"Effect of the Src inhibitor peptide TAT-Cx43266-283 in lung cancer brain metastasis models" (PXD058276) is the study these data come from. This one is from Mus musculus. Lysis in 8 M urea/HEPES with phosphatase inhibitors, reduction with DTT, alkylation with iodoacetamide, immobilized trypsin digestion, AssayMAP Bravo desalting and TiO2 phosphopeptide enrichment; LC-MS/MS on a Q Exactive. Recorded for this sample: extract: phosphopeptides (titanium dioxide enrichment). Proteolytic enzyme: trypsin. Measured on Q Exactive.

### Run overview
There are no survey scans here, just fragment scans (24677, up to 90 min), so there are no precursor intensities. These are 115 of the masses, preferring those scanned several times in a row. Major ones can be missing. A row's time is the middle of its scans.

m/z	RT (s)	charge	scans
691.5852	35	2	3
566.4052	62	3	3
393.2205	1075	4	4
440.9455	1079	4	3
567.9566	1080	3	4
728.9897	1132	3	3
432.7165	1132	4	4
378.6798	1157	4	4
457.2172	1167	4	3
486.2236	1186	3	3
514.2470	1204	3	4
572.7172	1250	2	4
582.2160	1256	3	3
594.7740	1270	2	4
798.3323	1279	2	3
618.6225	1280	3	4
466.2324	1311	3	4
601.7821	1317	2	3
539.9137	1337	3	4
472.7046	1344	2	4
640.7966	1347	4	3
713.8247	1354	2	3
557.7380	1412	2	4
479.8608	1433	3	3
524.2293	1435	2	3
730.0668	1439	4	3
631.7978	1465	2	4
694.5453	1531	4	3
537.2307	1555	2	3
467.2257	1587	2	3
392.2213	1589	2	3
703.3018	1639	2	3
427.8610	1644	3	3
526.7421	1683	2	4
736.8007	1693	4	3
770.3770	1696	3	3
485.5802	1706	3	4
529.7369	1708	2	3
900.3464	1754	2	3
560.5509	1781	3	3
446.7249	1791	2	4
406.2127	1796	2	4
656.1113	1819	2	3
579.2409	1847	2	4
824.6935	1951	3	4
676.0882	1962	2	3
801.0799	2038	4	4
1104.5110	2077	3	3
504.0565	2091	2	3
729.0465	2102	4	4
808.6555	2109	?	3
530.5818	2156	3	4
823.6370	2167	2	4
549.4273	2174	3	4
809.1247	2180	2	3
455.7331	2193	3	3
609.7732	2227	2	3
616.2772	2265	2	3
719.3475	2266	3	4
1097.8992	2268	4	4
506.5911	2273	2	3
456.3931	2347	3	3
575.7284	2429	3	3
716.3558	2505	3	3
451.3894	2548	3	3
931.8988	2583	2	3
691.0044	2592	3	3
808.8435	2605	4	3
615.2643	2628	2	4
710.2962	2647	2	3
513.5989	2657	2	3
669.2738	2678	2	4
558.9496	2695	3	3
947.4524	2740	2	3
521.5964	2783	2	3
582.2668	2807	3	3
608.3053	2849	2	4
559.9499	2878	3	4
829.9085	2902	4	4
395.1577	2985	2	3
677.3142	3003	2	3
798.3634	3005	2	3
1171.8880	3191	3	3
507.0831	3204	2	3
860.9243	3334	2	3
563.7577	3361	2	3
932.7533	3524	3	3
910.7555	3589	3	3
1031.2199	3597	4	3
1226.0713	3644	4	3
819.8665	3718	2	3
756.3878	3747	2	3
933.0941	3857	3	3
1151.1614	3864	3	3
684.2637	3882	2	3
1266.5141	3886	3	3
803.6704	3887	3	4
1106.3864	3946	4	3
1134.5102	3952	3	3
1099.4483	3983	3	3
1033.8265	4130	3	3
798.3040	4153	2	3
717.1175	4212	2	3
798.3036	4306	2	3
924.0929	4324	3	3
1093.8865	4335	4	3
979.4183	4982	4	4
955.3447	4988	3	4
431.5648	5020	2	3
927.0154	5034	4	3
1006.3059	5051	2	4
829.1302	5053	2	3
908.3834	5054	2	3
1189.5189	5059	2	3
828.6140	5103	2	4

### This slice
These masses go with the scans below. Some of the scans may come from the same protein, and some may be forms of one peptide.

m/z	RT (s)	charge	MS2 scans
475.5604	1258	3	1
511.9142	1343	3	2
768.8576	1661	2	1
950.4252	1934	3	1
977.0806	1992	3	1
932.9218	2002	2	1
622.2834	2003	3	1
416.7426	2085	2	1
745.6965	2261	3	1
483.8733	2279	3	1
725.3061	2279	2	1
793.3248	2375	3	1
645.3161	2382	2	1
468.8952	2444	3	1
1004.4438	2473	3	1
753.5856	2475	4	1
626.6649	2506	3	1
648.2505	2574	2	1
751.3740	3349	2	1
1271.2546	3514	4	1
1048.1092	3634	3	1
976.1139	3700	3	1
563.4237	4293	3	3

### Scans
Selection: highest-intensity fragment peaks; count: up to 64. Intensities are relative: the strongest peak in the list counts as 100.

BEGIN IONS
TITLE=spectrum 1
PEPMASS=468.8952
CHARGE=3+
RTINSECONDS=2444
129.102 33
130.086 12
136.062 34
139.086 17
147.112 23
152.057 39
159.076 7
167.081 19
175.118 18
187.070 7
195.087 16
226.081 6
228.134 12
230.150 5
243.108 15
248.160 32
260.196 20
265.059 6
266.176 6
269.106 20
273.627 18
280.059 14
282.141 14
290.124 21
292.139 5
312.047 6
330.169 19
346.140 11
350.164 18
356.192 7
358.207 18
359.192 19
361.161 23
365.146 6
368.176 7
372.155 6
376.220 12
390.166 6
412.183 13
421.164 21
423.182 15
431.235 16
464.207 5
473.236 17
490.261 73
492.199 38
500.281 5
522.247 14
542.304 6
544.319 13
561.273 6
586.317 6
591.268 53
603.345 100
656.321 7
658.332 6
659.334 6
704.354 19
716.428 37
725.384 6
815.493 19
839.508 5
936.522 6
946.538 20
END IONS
Assignments: 147.112 (y1) | 248.160 (y2) | 376.220 (y3) | 490.261 (y4) | 603.345 (y5) | 716.428 (y6) | 815.493 (y7) | 946.538 (y8) | 542.304 (y9 2+) | 265.059 (b2) | 129.102 (y1-H2O) | 130.086 (y1-NH3) | 230.150 (y2-H2O) | 358.207 (y3-H2O) | 359.192 (y3-NH3) | 473.236 (y4-NH3) | 586.317 (y5-NH3) | 167.081 (b2-H3PO4) | 361.161 (b4-H3PO4) | 492.199 (b5-H3PO4) | 591.268 (b6-H3PO4) | 704.354 (b7-H3PO4) | 195.087 (internal GH) | 228.134 (internal LN) | 243.108 (internal NQ) | 269.106 (internal HM) | 292.139 (internal PGH) | 356.192 (internal LNQ) | 368.176 (internal HMV) | 423.182 (internal PGHM) | 522.247 (internal PGHMV)
Peptide: S(ph)PGHMVILNQTK
Confidence: 99%
Not ruled out: none

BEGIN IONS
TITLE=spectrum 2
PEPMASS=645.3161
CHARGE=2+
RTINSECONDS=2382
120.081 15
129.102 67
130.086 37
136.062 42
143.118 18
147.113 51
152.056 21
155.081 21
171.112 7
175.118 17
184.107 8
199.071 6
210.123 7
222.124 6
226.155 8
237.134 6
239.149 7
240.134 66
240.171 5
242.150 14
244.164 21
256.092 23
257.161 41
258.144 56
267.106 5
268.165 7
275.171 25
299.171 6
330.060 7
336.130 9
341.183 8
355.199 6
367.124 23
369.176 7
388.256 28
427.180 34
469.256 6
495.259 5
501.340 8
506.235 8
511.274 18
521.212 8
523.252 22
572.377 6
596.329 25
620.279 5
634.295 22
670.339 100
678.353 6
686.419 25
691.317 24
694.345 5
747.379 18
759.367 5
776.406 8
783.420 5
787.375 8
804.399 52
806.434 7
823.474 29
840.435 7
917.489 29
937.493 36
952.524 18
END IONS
Assignments: 147.113 (y1) | 275.171 (y2) | 388.256 (y3) | 501.340 (y4) | 572.377 (y5) | 686.419 (y6) | 823.474 (y7) | 952.524 (y8) | 171.112 (b2) | 129.102 (y1-H2O) | 130.086 (y1-NH3) | 257.161 (y2-H2O) | 258.144 (y2-NH3) | 511.274 (y9-H3PO4 2+) | 240.134 (b3-H3PO4) | 369.176 (b4-H3PO4) | 506.235 (b5-H3PO4) | 620.279 (b6-H3PO4) | 691.317 (b7-H3PO4) | 804.399 (b8-H3PO4) | 917.489 (b9-H3PO4) | 143.118 (a2) | 596.329 (prec-H3PO4 2+) | 242.150 (internal LQ) | 267.106 (internal EH) | 299.171 (internal NAL)
Peptide: GLS(ph)EHNALLQK
Confidence: 99%
Not ruled out: none

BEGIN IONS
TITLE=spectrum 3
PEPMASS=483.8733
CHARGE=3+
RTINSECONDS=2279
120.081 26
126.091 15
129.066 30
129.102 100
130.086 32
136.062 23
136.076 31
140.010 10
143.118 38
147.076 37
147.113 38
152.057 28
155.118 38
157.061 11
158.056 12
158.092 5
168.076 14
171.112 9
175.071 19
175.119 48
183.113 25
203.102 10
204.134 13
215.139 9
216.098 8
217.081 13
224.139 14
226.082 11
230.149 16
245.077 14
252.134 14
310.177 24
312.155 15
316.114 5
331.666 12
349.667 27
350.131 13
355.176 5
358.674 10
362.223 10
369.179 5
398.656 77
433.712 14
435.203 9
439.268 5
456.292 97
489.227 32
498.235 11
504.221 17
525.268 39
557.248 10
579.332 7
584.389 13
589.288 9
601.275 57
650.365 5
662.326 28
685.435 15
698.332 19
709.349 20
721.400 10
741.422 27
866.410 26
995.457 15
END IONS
Assignments: 147.113 (y1) | 310.177 (y2) | 525.268 (y4) | 662.326 (y5) | 331.666 (y5 2+) | 866.410 (y7) | 433.712 (y7 2+) | 995.457 (y8) | 498.235 (y8 2+) | 175.071 (b2) | 129.102 (y1-H2O) | 130.086 (y1-NH3) | 489.227 (y8-H2O 2+) | 589.288 (y10-H3PO4 2+) | 157.061 (b2-H2O) | 147.076 (a2) | 120.081 (immonium F) | 136.076 (immonium Y)
Peptide: SSS(ph)LEGFHSQYK
Confidence: 90%
Not ruled out: none

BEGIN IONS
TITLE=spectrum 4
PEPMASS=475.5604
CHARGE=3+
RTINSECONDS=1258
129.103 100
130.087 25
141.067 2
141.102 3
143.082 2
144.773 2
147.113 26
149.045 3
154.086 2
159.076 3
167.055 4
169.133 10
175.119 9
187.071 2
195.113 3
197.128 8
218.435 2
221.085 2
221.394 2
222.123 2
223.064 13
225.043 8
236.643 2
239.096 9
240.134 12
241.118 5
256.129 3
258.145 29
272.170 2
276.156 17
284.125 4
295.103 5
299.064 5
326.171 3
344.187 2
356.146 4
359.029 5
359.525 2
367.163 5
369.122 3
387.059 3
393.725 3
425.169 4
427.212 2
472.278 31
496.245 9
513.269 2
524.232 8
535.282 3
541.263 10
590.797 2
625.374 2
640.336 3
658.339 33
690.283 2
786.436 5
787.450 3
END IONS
Assignments: 147.113 (y1) | 276.156 (y2) | 472.278 (y4) | 236.643 (y4 2+) | 658.339 (y6) | 786.436 (y7) | 393.725 (y7 2+) | 258.145 (b2) | 129.103 (y1-H2O) | 130.087 (y1-NH3) | 640.336 (y6-H2O) | 535.282 (y10-H3PO4 2+) | 240.134 (b2-H2O) | 241.118 (b2-NH3) | 356.146 (b3-NH3) | 541.263 (b5-H3PO4) | 590.797 (b11-H3PO4 2+) | 159.076 (internal GE-CO) | 169.133 (internal PV-CO) | 187.071 (internal GE) | 197.128 (internal PV) | 284.125 (internal GEP) | 326.171 (internal EPV)
Peptide: KEDS(ph)VKGEPVEK
Confidence: 99%
Not ruled out: none

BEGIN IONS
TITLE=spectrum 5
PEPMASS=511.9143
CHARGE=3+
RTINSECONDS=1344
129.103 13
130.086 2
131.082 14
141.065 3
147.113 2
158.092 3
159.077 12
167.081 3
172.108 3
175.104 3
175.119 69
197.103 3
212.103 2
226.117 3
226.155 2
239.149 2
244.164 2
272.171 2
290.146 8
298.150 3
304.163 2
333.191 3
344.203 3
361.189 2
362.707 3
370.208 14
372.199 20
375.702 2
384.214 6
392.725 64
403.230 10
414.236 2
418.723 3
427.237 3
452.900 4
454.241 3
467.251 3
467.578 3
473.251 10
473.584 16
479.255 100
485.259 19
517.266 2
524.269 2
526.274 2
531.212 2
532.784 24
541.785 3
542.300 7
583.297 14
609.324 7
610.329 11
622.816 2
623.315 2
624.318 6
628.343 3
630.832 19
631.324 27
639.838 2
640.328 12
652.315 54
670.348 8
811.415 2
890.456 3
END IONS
Assignments: 175.119 (y1) | 290.146 (y2) | 403.230 (y3) | 392.725 (y6 2+) | 159.077 (b2) | 372.199 (b4) | 583.297 (b6) | 158.092 (y1-NH3) | 542.300 (y4-NH3) | 384.214 (y6-NH3 2+) | 427.237 (y7-H3PO4 2+) | 532.784 (y9-H3PO4 2+) | 141.065 (b2-H2O) | 652.315 (b7-H3PO4) | 517.266 (b10-H3PO4 2+) | 631.324 (b12-H3PO4 2+) | 131.082 (a2) | 344.203 (a4) | 479.255 (prec-H3PO4 3+) | 212.103 (internal PN) | 226.117 (internal PQ) | 610.329 (internal PQRLD)
Peptide: GTGRPNS(ph)PQRLDR
Confidence: 99%
Not ruled out: none

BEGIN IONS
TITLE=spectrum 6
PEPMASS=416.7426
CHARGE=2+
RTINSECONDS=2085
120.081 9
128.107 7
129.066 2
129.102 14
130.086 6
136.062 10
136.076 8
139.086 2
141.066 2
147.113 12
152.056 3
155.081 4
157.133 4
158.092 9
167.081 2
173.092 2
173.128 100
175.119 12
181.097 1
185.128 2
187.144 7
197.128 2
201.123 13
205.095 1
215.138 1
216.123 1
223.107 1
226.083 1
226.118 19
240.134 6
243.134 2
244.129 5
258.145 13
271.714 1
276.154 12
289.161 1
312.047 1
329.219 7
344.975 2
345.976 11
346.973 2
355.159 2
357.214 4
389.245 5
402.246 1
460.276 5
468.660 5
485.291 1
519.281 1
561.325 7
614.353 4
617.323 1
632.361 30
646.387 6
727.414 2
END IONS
Assignments: none made
Peptide: no confident match

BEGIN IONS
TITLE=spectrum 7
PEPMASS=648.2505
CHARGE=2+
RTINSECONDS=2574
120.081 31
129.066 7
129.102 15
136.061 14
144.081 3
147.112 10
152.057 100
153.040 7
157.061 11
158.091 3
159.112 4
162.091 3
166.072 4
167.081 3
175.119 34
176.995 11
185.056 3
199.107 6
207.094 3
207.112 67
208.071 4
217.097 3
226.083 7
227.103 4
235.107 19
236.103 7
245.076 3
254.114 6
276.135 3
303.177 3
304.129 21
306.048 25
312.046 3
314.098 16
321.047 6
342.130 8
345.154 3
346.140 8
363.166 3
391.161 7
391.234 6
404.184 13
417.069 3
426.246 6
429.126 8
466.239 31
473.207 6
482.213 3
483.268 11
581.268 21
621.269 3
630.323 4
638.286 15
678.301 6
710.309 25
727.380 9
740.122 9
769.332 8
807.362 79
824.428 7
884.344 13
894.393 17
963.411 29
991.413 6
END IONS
Assignments: 175.119 (y1) | 303.177 (y2) | 466.239 (y3) | 581.268 (y4) | 710.309 (y5) | 807.362 (y6) | 404.184 (y6 2+) | 894.393 (y7) | 235.107 (b2) | 158.091 (y1-NH3) | 963.411 (y8-H3PO4) | 482.213 (y8-H3PO4 2+) | 217.097 (b2-H2O) | 304.129 (b3-H3PO4) | 391.161 (b4-H3PO4) | 207.112 (a2) | 199.107 (internal PE-CO) | 227.103 (internal PE) | 245.076 (internal ED) | 342.130 (internal PED) | 120.081 (immonium F)
Peptide: SFS(ph)SPEDYQR
Confidence: 98%
Not ruled out: none

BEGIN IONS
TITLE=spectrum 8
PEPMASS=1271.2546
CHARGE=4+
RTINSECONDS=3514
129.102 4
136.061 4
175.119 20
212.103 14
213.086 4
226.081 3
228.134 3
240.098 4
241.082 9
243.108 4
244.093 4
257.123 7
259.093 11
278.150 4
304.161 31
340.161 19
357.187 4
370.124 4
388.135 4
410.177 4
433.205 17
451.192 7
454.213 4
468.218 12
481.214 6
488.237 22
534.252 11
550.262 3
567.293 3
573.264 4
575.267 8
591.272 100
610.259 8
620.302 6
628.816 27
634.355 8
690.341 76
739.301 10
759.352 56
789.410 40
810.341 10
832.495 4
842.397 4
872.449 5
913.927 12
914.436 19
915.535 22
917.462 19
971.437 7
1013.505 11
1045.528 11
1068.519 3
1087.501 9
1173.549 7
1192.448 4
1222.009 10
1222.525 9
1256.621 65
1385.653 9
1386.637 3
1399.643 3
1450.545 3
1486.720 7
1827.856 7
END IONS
Assignments: none made
Peptide: not identified

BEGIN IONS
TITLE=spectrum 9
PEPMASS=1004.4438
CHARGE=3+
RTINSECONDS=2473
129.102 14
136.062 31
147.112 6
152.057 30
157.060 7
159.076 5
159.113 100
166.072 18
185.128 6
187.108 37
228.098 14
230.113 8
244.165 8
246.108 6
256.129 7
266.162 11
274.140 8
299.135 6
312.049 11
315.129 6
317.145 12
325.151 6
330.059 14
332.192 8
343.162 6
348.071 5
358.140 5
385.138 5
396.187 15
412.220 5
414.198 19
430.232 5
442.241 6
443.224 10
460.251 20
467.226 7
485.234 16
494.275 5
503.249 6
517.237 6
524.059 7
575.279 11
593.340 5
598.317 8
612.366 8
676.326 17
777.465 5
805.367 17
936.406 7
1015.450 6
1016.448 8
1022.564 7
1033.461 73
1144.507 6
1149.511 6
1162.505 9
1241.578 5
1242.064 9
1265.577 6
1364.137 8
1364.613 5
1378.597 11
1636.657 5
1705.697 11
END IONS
Assignments: 147.112 (y1) | 332.192 (y3) | 460.251 (y4) | 575.279 (y5) | 676.326 (y6) | 805.367 (y7) | 936.406 (y8) | 1033.461 (y9) | 517.237 (y9 2+) | 1162.505 (y10) | 1636.657 (y14) | 187.108 (b2) | 274.140 (b3) | 503.249 (b6) | 129.102 (y1-H2O) | 442.241 (y4-H2O) | 443.224 (y4-NH3) | 1015.450 (y9-H2O) | 1705.697 (y15-H3PO4) | 1149.511 (y20-H3PO4 2+) | 1241.578 (y22-H3PO4 2+) | 1364.137 (y25-H3PO4 2+) | 256.129 (b3-H2O) | 343.162 (b4-H2O) | 414.198 (b5-H2O) | 485.234 (b6-H2O) | 598.317 (b7-H2O) | 159.113 (a2) | 159.076 (internal SA) | 185.128 (internal AL) | 228.098 (internal SSA-H2O) | 230.113 (internal SAA) | 246.108 (internal SSA) | 266.162 (internal HK) | 317.145 (internal SSAA) | 358.140 (internal EPM) | 494.275 (internal EVHK)
Peptide: SVSSAALVEVHKS(ph)EESEEPMETDQNAK
Confidence: 80%
Not ruled out: SVSSAALVEVHKSEES(ph)EEPMETDQNAK (15%)

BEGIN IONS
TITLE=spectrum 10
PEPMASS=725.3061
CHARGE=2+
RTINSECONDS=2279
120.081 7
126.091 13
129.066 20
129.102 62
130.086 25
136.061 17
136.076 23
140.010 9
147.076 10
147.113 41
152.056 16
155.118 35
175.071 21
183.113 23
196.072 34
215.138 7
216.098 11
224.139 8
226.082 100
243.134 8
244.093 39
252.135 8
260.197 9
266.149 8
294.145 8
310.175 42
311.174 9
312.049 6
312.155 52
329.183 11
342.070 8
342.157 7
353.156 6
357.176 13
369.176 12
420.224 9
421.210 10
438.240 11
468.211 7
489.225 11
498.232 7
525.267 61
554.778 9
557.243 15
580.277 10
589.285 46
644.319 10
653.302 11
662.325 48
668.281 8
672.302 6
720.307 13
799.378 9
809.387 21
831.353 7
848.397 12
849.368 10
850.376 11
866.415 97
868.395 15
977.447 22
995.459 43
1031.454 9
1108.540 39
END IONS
Same neutral mass as scan 3, at another charge and at about the same time. Recurring here: scan 3's b2, y1, y2, y4, y5, y7, y8 and y8 2+.
Assignments: 147.113 (y1) | 310.175 (y2) | 525.267 (y4) | 662.325 (y5) | 809.387 (y6) | 866.415 (y7) | 995.459 (y8) | 498.232 (y8 2+) | 1108.540 (y9) | 554.778 (y9 2+) | 175.071 (b2) | 342.070 (b3) | 129.102 (y1-H2O) | 130.086 (y1-NH3) | 420.224 (y3-H2O) | 421.210 (y3-NH3) | 644.319 (y5-H2O) | 848.397 (y7-H2O) | 977.447 (y8-H2O) | 489.225 (y8-H2O 2+) | 589.285 (y10-H3PO4 2+) | 244.093 (b3-H3PO4) | 357.176 (b4-H3PO4) | 147.076 (a2) | 215.138 (internal LE-CO) | 216.098 (internal SQ) | 243.134 (internal LE) | 342.157 (internal GFH) | 353.156 (internal HSQ) | 120.081 (immonium F) | 136.076 (immonium Y)
Peptide: SSS(ph)LEGFHSQYK
Confidence: 99%
Not ruled out: none

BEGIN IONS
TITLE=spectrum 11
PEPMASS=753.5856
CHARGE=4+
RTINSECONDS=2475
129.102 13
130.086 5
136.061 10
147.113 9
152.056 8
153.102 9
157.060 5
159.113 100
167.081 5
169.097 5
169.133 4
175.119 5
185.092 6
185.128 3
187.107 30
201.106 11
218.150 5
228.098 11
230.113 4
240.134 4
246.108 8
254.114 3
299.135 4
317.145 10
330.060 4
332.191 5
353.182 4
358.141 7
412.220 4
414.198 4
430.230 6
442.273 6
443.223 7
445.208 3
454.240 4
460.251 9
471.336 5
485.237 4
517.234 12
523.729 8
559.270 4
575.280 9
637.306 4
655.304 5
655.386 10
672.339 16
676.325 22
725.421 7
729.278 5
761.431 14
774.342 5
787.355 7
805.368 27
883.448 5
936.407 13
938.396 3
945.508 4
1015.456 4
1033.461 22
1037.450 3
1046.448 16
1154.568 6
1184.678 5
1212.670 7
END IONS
Assignments: 147.113 (y1) | 218.150 (y2) | 332.191 (y3) | 460.251 (y4) | 575.280 (y5) | 676.325 (y6) | 805.368 (y7) | 936.407 (y8) | 1033.461 (y9) | 517.234 (y9 2+) | 187.107 (b2) | 129.102 (y1-H2O) | 130.086 (y1-NH3) | 443.223 (y4-NH3) | 787.355 (y7-H2O) | 1015.456 (y9-H2O) | 169.097 (b2-H2O) | 414.198 (b5-H2O) | 485.237 (b6-H2O) | 159.113 (a2) | 185.128 (internal AL) | 228.098 (internal SSA-H2O) | 230.113 (internal SAA) | 246.108 (internal SSA) | 317.145 (internal SSAA) | 358.141 (internal EPM)
Peptide: SVSSAALVEVHKSEES(ph)EEPMETDQNAK
Confidence: 25%
Not ruled out: SVSS(ph)AALVEVHKSEESEEPMETDQNAK (25%); SVS(ph)SAALVEVHKSEESEEPMETDQNAK (15%); SVSSAALVEVHKS(ph)EESEEPMETDQNAK (15%)

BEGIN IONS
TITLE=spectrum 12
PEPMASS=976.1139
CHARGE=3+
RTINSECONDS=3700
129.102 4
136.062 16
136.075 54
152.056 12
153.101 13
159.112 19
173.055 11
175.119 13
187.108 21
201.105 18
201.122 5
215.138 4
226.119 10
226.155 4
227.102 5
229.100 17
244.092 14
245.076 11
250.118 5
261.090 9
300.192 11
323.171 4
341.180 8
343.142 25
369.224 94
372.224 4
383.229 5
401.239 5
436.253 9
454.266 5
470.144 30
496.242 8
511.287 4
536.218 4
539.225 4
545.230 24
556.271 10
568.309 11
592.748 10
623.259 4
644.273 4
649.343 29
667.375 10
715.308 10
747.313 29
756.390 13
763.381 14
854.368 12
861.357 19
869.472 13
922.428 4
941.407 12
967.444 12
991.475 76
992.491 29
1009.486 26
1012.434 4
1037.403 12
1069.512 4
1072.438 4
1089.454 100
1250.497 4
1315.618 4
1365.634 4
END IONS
Assignments: 175.119 (y1) | 369.224 (y3) | 536.218 (y4) | 747.313 (y6) | 861.357 (y7) | 187.108 (b2) | 300.192 (b3) | 401.239 (b4) | 649.343 (y6-H3PO4) | 763.381 (y7-H3PO4) | 383.229 (b4-H2O) | 454.266 (b5-H2O) | 511.287 (b6-H2O) | 568.309 (b7-H2O) | 667.375 (b8-H2O) | 1069.512 (b12-H2O) | 159.112 (a2) | 136.075 (immonium Y)
Peptide: SVLTAGGVSGEELDENYVPM(ox)NPNS(ph)PPR via the M+1 peak
Confidence: 80%
Not ruled out: SVLTAGGVSGEELDEN(deam)YVPM(ox)NPNS(ph)PPR (5%)

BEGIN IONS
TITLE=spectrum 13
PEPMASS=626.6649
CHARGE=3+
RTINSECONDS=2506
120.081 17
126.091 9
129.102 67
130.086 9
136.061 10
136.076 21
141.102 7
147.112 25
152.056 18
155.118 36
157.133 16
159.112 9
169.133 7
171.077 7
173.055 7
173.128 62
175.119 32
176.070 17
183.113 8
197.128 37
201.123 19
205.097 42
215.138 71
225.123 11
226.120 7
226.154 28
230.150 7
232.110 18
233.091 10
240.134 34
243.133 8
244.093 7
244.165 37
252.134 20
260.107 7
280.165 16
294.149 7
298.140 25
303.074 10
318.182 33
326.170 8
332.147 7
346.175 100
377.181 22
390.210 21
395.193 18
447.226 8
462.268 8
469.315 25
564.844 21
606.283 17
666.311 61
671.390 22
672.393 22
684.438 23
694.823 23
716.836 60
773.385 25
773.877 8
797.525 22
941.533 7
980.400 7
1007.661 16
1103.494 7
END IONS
Assignments: 147.112 (y1) | 244.165 (y2) | 469.315 (y4) | 684.438 (y6) | 797.525 (y7) | 1007.661 (y9) | 243.133 (b2) | 129.102 (y1-H2O) | 130.086 (y1-NH3) | 226.154 (y2-H2O) | 225.123 (b2-H2O) | 326.170 (b3-H2O) | 215.138 (a2)
Peptide: ELTSIC(cam)S(ph)PIISKPKPK
Confidence: 55%
Not ruled out: ELTS(ph)IC(cam)SPIISKPKPK (25%); ELT(ph)SIC(cam)SPIISKPKPK (10%)

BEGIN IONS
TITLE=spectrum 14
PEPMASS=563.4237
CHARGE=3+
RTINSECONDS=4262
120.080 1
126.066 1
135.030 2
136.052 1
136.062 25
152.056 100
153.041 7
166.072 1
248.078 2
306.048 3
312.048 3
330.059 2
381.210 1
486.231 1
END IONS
Assignments: none made
Peptide: unassigned

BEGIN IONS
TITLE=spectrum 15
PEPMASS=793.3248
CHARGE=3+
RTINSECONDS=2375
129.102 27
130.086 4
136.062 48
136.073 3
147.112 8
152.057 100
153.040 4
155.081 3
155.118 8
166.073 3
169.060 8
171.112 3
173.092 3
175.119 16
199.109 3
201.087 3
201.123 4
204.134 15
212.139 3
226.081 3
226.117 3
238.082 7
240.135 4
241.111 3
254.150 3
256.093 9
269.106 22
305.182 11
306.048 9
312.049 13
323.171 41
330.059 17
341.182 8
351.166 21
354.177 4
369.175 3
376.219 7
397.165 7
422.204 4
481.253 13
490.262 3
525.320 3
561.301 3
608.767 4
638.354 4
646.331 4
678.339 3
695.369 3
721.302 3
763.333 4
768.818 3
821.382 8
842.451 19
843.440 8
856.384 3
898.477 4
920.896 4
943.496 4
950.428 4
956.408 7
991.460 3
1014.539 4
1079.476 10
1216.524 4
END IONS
Assignments: 147.112 (y1) | 204.134 (y2) | 305.182 (y3) | 376.219 (y4) | 490.262 (y5) | 561.301 (y6) | 821.382 (y8) | 950.428 (y9) | 1079.476 (y10) | 1216.524 (y11) | 608.767 (y11 2+) | 763.333 (y14 2+) | 920.896 (y17 2+) | 956.408 (y18 2+) | 129.102 (y1-H2O) | 130.086 (y1-NH3) | 169.060 (b2-H2O) | 256.093 (b3-H3PO4) | 369.175 (b4-H3PO4)
Peptide: EGS(ph)LAEADHTAHEEMEANATGK
Confidence: 99%
Not ruled out: none

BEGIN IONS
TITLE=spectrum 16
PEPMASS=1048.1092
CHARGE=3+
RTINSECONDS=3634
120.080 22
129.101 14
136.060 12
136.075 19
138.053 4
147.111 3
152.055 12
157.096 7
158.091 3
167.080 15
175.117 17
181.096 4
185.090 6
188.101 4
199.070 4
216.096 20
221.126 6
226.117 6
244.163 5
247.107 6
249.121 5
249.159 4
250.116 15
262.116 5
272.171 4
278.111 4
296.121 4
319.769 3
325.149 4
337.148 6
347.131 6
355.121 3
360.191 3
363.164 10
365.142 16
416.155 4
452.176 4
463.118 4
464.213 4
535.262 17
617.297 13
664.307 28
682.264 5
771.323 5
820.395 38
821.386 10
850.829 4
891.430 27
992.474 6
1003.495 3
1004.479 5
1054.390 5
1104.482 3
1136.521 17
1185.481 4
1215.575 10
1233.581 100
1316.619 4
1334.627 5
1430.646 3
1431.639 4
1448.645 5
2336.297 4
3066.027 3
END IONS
Assignments: 175.117 (y1) | 535.262 (y4) | 664.307 (y5) | 820.395 (y7) | 891.430 (y8) | 992.474 (y9) | 1136.521 (y11) | 1233.581 (y12) | 617.297 (y12 2+) | 1334.627 (y13) | 158.091 (y1-NH3) | 1215.575 (y12-H2O) | 1316.619 (y13-H2O) | 1430.646 (y14-H2O) | 1431.639 (y14-NH3) | 199.070 (b2-H3PO4) | 296.121 (b3-H3PO4) | 463.118 (b4-H2O) | 1185.481 (b12-H3PO4) | 129.101 (internal GV-CO) | 157.096 (internal GV) | 167.080 (internal PS-H2O) | 185.090 (internal PS) | 188.101 (internal NT-CO) | 216.096 (internal NT) | 221.126 (internal TF-CO) | 249.121 (internal TF) | 262.116 (internal FN) | 363.164 (internal TFN) | 464.213 (internal TFNT) | 120.080 (immonium F) | 136.075 (immonium Y)
Peptide: ES(ph)PSSTEADGELYTFNTPSGTAGVETQMR
Confidence: 75%
Not ruled out: ESPS(ph)STEADGELYTFNTPSGTAGVETQMR (10%)

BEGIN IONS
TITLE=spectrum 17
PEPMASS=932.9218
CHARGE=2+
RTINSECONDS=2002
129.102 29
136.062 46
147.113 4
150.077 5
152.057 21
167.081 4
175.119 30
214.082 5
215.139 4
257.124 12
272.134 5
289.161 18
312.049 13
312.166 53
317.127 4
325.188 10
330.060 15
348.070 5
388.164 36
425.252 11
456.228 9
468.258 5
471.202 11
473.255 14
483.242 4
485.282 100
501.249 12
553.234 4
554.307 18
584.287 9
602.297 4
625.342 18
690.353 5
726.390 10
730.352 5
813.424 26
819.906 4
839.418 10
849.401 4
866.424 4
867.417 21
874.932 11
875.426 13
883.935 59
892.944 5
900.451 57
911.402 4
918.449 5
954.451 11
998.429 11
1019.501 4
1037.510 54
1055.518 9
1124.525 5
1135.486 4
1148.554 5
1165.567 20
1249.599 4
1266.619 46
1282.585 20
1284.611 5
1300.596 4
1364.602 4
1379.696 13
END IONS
Assignments: 175.119 (y1) | 289.161 (y2) | 485.282 (y4) | 911.402 (y8) | 998.429 (y9) | 1135.486 (y10) | 1364.602 (y12) | 257.124 (b4) | 388.164 (b5) | 501.249 (b6) | 602.297 (b7) | 730.352 (b8) | 867.417 (b9) | 954.451 (b10) | 272.134 (y2-NH3) | 468.258 (y4-NH3) | 554.307 (y5-H3PO4) | 625.342 (y6-H3PO4) | 726.390 (y7-H3PO4) | 813.424 (y8-H3PO4) | 900.451 (y9-H3PO4) | 1037.510 (y10-H3PO4) | 1165.567 (y11-H3PO4) | 1266.619 (y12-H3PO4) | 1379.696 (y13-H3PO4) | 690.353 (y13-H3PO4 2+) | 819.906 (y16-H3PO4 2+) | 483.242 (b6-H2O) | 584.287 (b7-H2O) | 849.401 (b9-H2O) | 1124.525 (b12-H2O) | 1282.585 (b14-H3PO4) | 473.255 (a6) | 839.418 (a9) | 883.935 (prec-H3PO4 2+) | 215.139 (internal IT) | 317.127 (internal GAGM)
Peptide: AGAGMITQHSSTAS(ph)PVNR
Confidence: 99%
Not ruled out: none

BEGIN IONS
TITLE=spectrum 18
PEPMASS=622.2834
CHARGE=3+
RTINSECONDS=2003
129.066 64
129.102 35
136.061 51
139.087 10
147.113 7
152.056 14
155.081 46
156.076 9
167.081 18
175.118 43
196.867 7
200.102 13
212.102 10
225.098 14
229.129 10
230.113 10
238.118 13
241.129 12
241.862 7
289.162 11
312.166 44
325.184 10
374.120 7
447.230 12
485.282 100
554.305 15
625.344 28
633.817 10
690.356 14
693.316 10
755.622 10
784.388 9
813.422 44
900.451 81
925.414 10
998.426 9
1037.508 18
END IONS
The same neutral mass as scan 17, at another charge and at about the same time. Shared peaks include that scan's y1, y2, y4 and y9.
Assignments: 175.118 (y1) | 289.162 (y2) | 485.282 (y4) | 998.426 (y9) | 129.066 (b2) | 200.102 (b3) | 554.305 (y5-H3PO4) | 625.344 (y6-H3PO4) | 813.422 (y8-H3PO4) | 900.451 (y9-H3PO4) | 1037.508 (y10-H3PO4) | 633.817 (y12-H3PO4 2+) | 690.356 (y13-H3PO4 2+) | 784.388 (y15-H3PO4 2+) | 212.102 (internal TQ-H2O) | 225.098 (internal HS) | 230.113 (internal TQ)
Peptide: AGAGMITQHSSTAS(ph)PVNR
Confidence: 99%
Not ruled out: none

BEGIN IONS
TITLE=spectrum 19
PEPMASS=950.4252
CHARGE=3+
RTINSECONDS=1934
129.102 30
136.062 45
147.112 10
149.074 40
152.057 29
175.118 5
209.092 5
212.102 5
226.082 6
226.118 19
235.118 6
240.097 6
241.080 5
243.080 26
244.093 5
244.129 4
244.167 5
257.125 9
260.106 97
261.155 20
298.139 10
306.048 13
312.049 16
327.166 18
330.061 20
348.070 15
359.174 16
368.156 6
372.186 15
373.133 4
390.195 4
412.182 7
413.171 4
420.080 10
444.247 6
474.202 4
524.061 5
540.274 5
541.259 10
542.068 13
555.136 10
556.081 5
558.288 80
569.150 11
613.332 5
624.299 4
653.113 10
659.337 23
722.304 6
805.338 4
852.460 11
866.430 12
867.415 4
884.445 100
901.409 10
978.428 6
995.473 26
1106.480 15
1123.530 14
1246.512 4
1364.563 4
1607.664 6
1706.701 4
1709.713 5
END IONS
Assignments: 147.112 (y1) | 261.155 (y2) | 390.195 (y3) | 558.288 (y5) | 659.337 (y6) | 884.445 (y8) | 995.473 (y17 2+) | 260.106 (b2) | 359.174 (b3) | 474.202 (b4) | 1709.713 (b14) | 129.102 (y1-H2O) | 244.129 (y2-NH3) | 372.186 (y3-H2O) | 540.274 (y5-H2O) | 541.259 (y5-NH3) | 866.430 (y8-H2O) | 867.415 (y8-NH3) | 1123.530 (y10-NH3) | 243.080 (b2-NH3) | 226.118 (internal QP) | 235.118 (internal PH) | 244.093 (internal DQ) | 257.125 (internal QQ) | 298.139 (internal PAE) | 327.166 (internal PQT) | 368.156 (internal HTE) | 373.133 (internal DQE) | 412.182 (internal PAEN) | 624.299 (internal PQTPAE)
Peptide: MQVDQEEPHTEEQQQQPQTPAENK
Confidence: 90%
Not ruled out: none

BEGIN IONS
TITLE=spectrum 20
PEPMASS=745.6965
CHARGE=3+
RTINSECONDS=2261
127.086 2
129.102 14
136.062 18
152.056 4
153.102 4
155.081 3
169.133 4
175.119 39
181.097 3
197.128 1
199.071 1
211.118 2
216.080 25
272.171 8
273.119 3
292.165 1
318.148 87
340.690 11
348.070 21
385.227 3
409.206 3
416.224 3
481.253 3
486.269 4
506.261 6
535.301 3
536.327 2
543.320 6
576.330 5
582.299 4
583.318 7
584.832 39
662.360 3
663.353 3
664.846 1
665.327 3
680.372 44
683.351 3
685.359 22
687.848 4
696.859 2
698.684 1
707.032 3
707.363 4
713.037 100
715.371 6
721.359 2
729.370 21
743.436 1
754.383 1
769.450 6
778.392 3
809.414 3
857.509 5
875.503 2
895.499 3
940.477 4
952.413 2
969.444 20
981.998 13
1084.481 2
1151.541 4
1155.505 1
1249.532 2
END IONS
Assignments: 175.119 (y1) | 486.269 (y4) | 583.318 (y5) | 292.165 (y5 2+) | 680.372 (y6) | 340.690 (y6 2+) | 809.414 (y7) | 969.444 (y8) | 1084.481 (y9) | 1155.505 (y10) | 685.359 (y18 3+) | 273.119 (y2-NH3) | 662.360 (y6-H2O) | 663.353 (y6-NH3) | 952.413 (y8-NH3) | 181.097 (b2-H3PO4) | 584.832 (b11-H3PO4 2+) | 664.846 (b12-H3PO4 2+) | 729.370 (b13-H3PO4 2+) | 981.998 (b18-H3PO4 2+) | 713.037 (prec-H3PO4 3+) | 169.133 (internal PV-CO) | 197.128 (internal PV) | 409.206 (internal PPVD) | 506.261 (internal PPPVD)
Peptide: T(ph)PPRRPVPVADC(cam)EPPPVDR
Confidence: 99%
Not ruled out: none

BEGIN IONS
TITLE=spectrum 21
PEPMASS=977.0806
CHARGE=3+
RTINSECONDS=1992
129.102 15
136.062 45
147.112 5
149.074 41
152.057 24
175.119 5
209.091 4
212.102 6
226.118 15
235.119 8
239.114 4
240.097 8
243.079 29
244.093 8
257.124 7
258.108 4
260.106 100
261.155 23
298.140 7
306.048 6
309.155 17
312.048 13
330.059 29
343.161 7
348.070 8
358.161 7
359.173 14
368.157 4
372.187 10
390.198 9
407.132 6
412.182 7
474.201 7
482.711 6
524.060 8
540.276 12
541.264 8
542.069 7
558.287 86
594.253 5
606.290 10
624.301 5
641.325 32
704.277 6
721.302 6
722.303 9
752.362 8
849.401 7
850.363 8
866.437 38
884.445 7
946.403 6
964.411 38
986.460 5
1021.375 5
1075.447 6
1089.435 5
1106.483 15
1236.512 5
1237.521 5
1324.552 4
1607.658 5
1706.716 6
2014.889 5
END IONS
Relative to scan 19, the neutral mass is about 79.97 Da heavier. Recurring here: scan 19's b2, b3, b4, y1, y2, y3 and y5. Shifted by that mass: scan 19's y8 to 964.411.
Assignments: 147.112 (y1) | 261.155 (y2) | 390.198 (y3) | 558.287 (y5) | 964.411 (y8) | 482.711 (y8 2+) | 260.106 (b2) | 359.173 (b3) | 474.201 (b4) | 1324.552 (b11) | 129.102 (y1-H2O) | 372.187 (y3-H2O) | 540.276 (y5-H2O) | 541.264 (y5-NH3) | 641.325 (y6-H3PO4) | 866.437 (y8-H3PO4) | 946.403 (y8-H2O) | 1075.447 (y9-NH3) | 986.460 (y17-H3PO4 2+) | 243.079 (b2-NH3) | 226.118 (internal QP) | 235.119 (internal PH) | 239.114 (internal HT) | 240.097 (internal QE-H2O) | 244.093 (internal DQ) | 257.124 (internal QQ) | 258.108 (internal QE) | 298.140 (internal PAE) | 343.161 (internal QVD) | 368.157 (internal HTE) | 407.132 (internal PQT(ph)) | 412.182 (internal PAEN) | 594.253 (internal PHTEE)
Peptide: MQVDQEEPHTEEQQQQPQT(ph)PAENK
Confidence: 90%
Not ruled out: none

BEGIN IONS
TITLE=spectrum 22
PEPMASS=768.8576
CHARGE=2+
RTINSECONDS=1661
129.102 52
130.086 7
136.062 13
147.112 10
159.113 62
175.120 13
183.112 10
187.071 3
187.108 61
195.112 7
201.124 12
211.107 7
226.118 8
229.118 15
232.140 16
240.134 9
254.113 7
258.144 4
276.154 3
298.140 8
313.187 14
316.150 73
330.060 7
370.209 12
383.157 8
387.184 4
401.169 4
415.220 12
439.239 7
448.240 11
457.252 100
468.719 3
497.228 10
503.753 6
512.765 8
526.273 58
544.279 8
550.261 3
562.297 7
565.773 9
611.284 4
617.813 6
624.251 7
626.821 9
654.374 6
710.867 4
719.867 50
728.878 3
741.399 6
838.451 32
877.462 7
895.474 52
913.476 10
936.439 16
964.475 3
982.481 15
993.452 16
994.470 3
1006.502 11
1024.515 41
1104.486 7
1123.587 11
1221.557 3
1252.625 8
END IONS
Assignments: 175.120 (y1) | 232.140 (y2) | 457.252 (y4) | 624.251 (y5) | 936.439 (y8) | 468.719 (y8 2+) | 993.452 (y9) | 497.228 (y9 2+) | 1221.557 (y11) | 611.284 (y11 2+) | 187.108 (b2) | 316.150 (b3) | 415.220 (b4) | 439.239 (y4-H2O) | 526.273 (y5-H3PO4) | 654.374 (y6-H3PO4) | 741.399 (y7-H3PO4) | 838.451 (y8-H3PO4) | 895.474 (y9-H3PO4) | 448.240 (y9-H3PO4 2+) | 1024.515 (y10-H3PO4) | 1104.486 (y10-H2O) | 512.765 (y10-H3PO4 2+) | 1123.587 (y11-H3PO4) | 562.297 (y11-H3PO4 2+) | 1252.625 (y12-H3PO4) | 626.821 (y12-H3PO4 2+) | 298.140 (b3-H2O) | 982.481 (b10-H3PO4) | 159.113 (a2) | 719.867 (prec-H3PO4 2+) | 187.071 (internal EG) | 201.124 (internal VE-CO) | 211.107 (internal VE-H2O) | 226.118 (internal PQ) | 229.118 (internal VE) | 313.187 (internal PSK) | 370.209 (internal GPSK)
Peptide: SVEVEGPSKS(ph)PQGR
Confidence: 99%
Not ruled out: none

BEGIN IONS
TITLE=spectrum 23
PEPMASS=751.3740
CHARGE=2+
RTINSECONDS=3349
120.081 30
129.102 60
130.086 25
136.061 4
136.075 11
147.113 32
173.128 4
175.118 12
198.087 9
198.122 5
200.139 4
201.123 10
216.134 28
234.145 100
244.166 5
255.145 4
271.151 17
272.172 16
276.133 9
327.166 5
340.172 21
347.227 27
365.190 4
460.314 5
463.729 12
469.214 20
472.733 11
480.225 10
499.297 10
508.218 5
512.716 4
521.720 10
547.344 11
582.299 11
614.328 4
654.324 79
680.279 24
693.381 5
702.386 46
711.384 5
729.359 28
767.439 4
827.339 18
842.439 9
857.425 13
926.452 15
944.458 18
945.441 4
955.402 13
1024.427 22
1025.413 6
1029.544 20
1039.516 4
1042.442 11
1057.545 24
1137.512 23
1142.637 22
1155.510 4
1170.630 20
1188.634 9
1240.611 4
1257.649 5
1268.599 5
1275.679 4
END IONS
Assignments: 147.113 (y1) | 234.145 (y2) | 347.227 (y3) | 460.314 (y4) | 547.344 (y5) | 271.151 (b2) | 680.279 (b5) | 827.339 (b6) | 955.402 (b7) | 1042.442 (b8) | 521.720 (b8 2+) | 1155.510 (b9) | 1268.599 (b10) | 129.102 (y1-H2O) | 130.086 (y1-NH3) | 216.134 (y2-H2O) | 340.172 (b3-H3PO4) | 469.214 (b4-H3PO4) | 582.299 (b5-H3PO4) | 729.359 (b6-H3PO4) | 365.190 (b6-H3PO4 2+) | 857.425 (b7-H3PO4) | 944.458 (b8-H3PO4) | 1024.427 (b8-H2O) | 1025.413 (b8-NH3) | 472.733 (b8-H3PO4 2+) | 512.716 (b8-H2O 2+) | 1057.545 (b9-H3PO4) | 1137.512 (b9-H2O) | 1170.630 (b10-H3PO4) | 1257.649 (b11-H3PO4) | 1240.611 (a10) | 702.386 (prec-H3PO4 2+) | 173.128 (internal SL-CO) | 201.123 (internal SL) | 276.133 (internal FQ) | 120.081 (immonium F)
Peptide: RNS(ph)ELFQSLISK
Confidence: 99%
Not ruled out: none

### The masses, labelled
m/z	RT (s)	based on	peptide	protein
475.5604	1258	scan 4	KEDS(ph)VKGEPVEK	Sltm
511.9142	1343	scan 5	GTGRPNS(ph)PQRLDR	Cd2bp2
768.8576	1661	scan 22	SVEVEGPSKS(ph)PQGR	Obi1
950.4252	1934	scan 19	MQVDQEEPHTEEQQQQPQTPAENK	Hspa4
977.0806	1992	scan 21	MQVDQEEPHTEEQQQQPQT(ph)PAENK	Hspa4
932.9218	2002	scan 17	AGAGMITQHSSTAS(ph)PVNR	Sltm
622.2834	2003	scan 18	AGAGMITQHSSTAS(ph)PVNR	Sltm
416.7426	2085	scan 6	unknown	-
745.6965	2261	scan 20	T(ph)PPRRPVPVADC(cam)EPPPVDR	Gab1
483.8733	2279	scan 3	SSS(ph)LEGFHSQYK	Gab1
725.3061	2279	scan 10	SSS(ph)LEGFHSQYK	Gab1
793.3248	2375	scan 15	EGS(ph)LAEADHTAHEEMEANATGK	Sltm
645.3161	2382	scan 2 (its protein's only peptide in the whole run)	GLS(ph)EHNALLQK	Cacna1b (rests on one peptide)
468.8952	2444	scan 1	S(ph)PGHMVILNQTK	Sltm
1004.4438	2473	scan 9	SVSSAALVEVHKS(ph)EESEEPMETDQNAK (site uncertain)	Hspa4
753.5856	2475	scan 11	SVSSAALVEVHKSEES(ph)EEPMETDQNAK (site uncertain)	Hspa4
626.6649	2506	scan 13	ELTSIC(cam)S(ph)PIISKPKPK (site uncertain)	Hspa4
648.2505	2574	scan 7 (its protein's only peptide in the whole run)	SFS(ph)SPEDYQR	Rbm7 (rests on one peptide)
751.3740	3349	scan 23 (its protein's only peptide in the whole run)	RNS(ph)ELFQSLISK	Kctd8 (rests on one peptide)
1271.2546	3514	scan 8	unknown	-
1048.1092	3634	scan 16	ES(ph)PSSTEADGELYTFNTPSGTAGVETQMR (site uncertain)	Gab1
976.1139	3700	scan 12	SVLTAGGVSGEELDENYVPM(ox)NPNS(ph)PPR via the M+1 peak (uncertain)	Gab1
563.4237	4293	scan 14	unknown	-

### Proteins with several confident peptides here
- Scans 1, 4, 15, 17 and 18: 4 peptides of SAFB-like transcription modulator (Sltm, Q8CH25). These scans cover residues 215-236, 308-319, 552-563 and 986-1003 of its 1031 residues.
- Scans 3, 10, 12, 16 and 20: 4 peptides of GRB2-associated-binding protein 1 (Gab1, Q9QYY0). These scans cover residues 273-301, 418-429, 432-458 and 504-522 of its 695 residues.
- Scans 9, 11, 13, 19 and 21: 3 peptides of Heat shock 70 kDa protein 4 (Hspa4, Q61316). These scans cover residues 491-517, 522-545 and 775-790 of its 841 residues.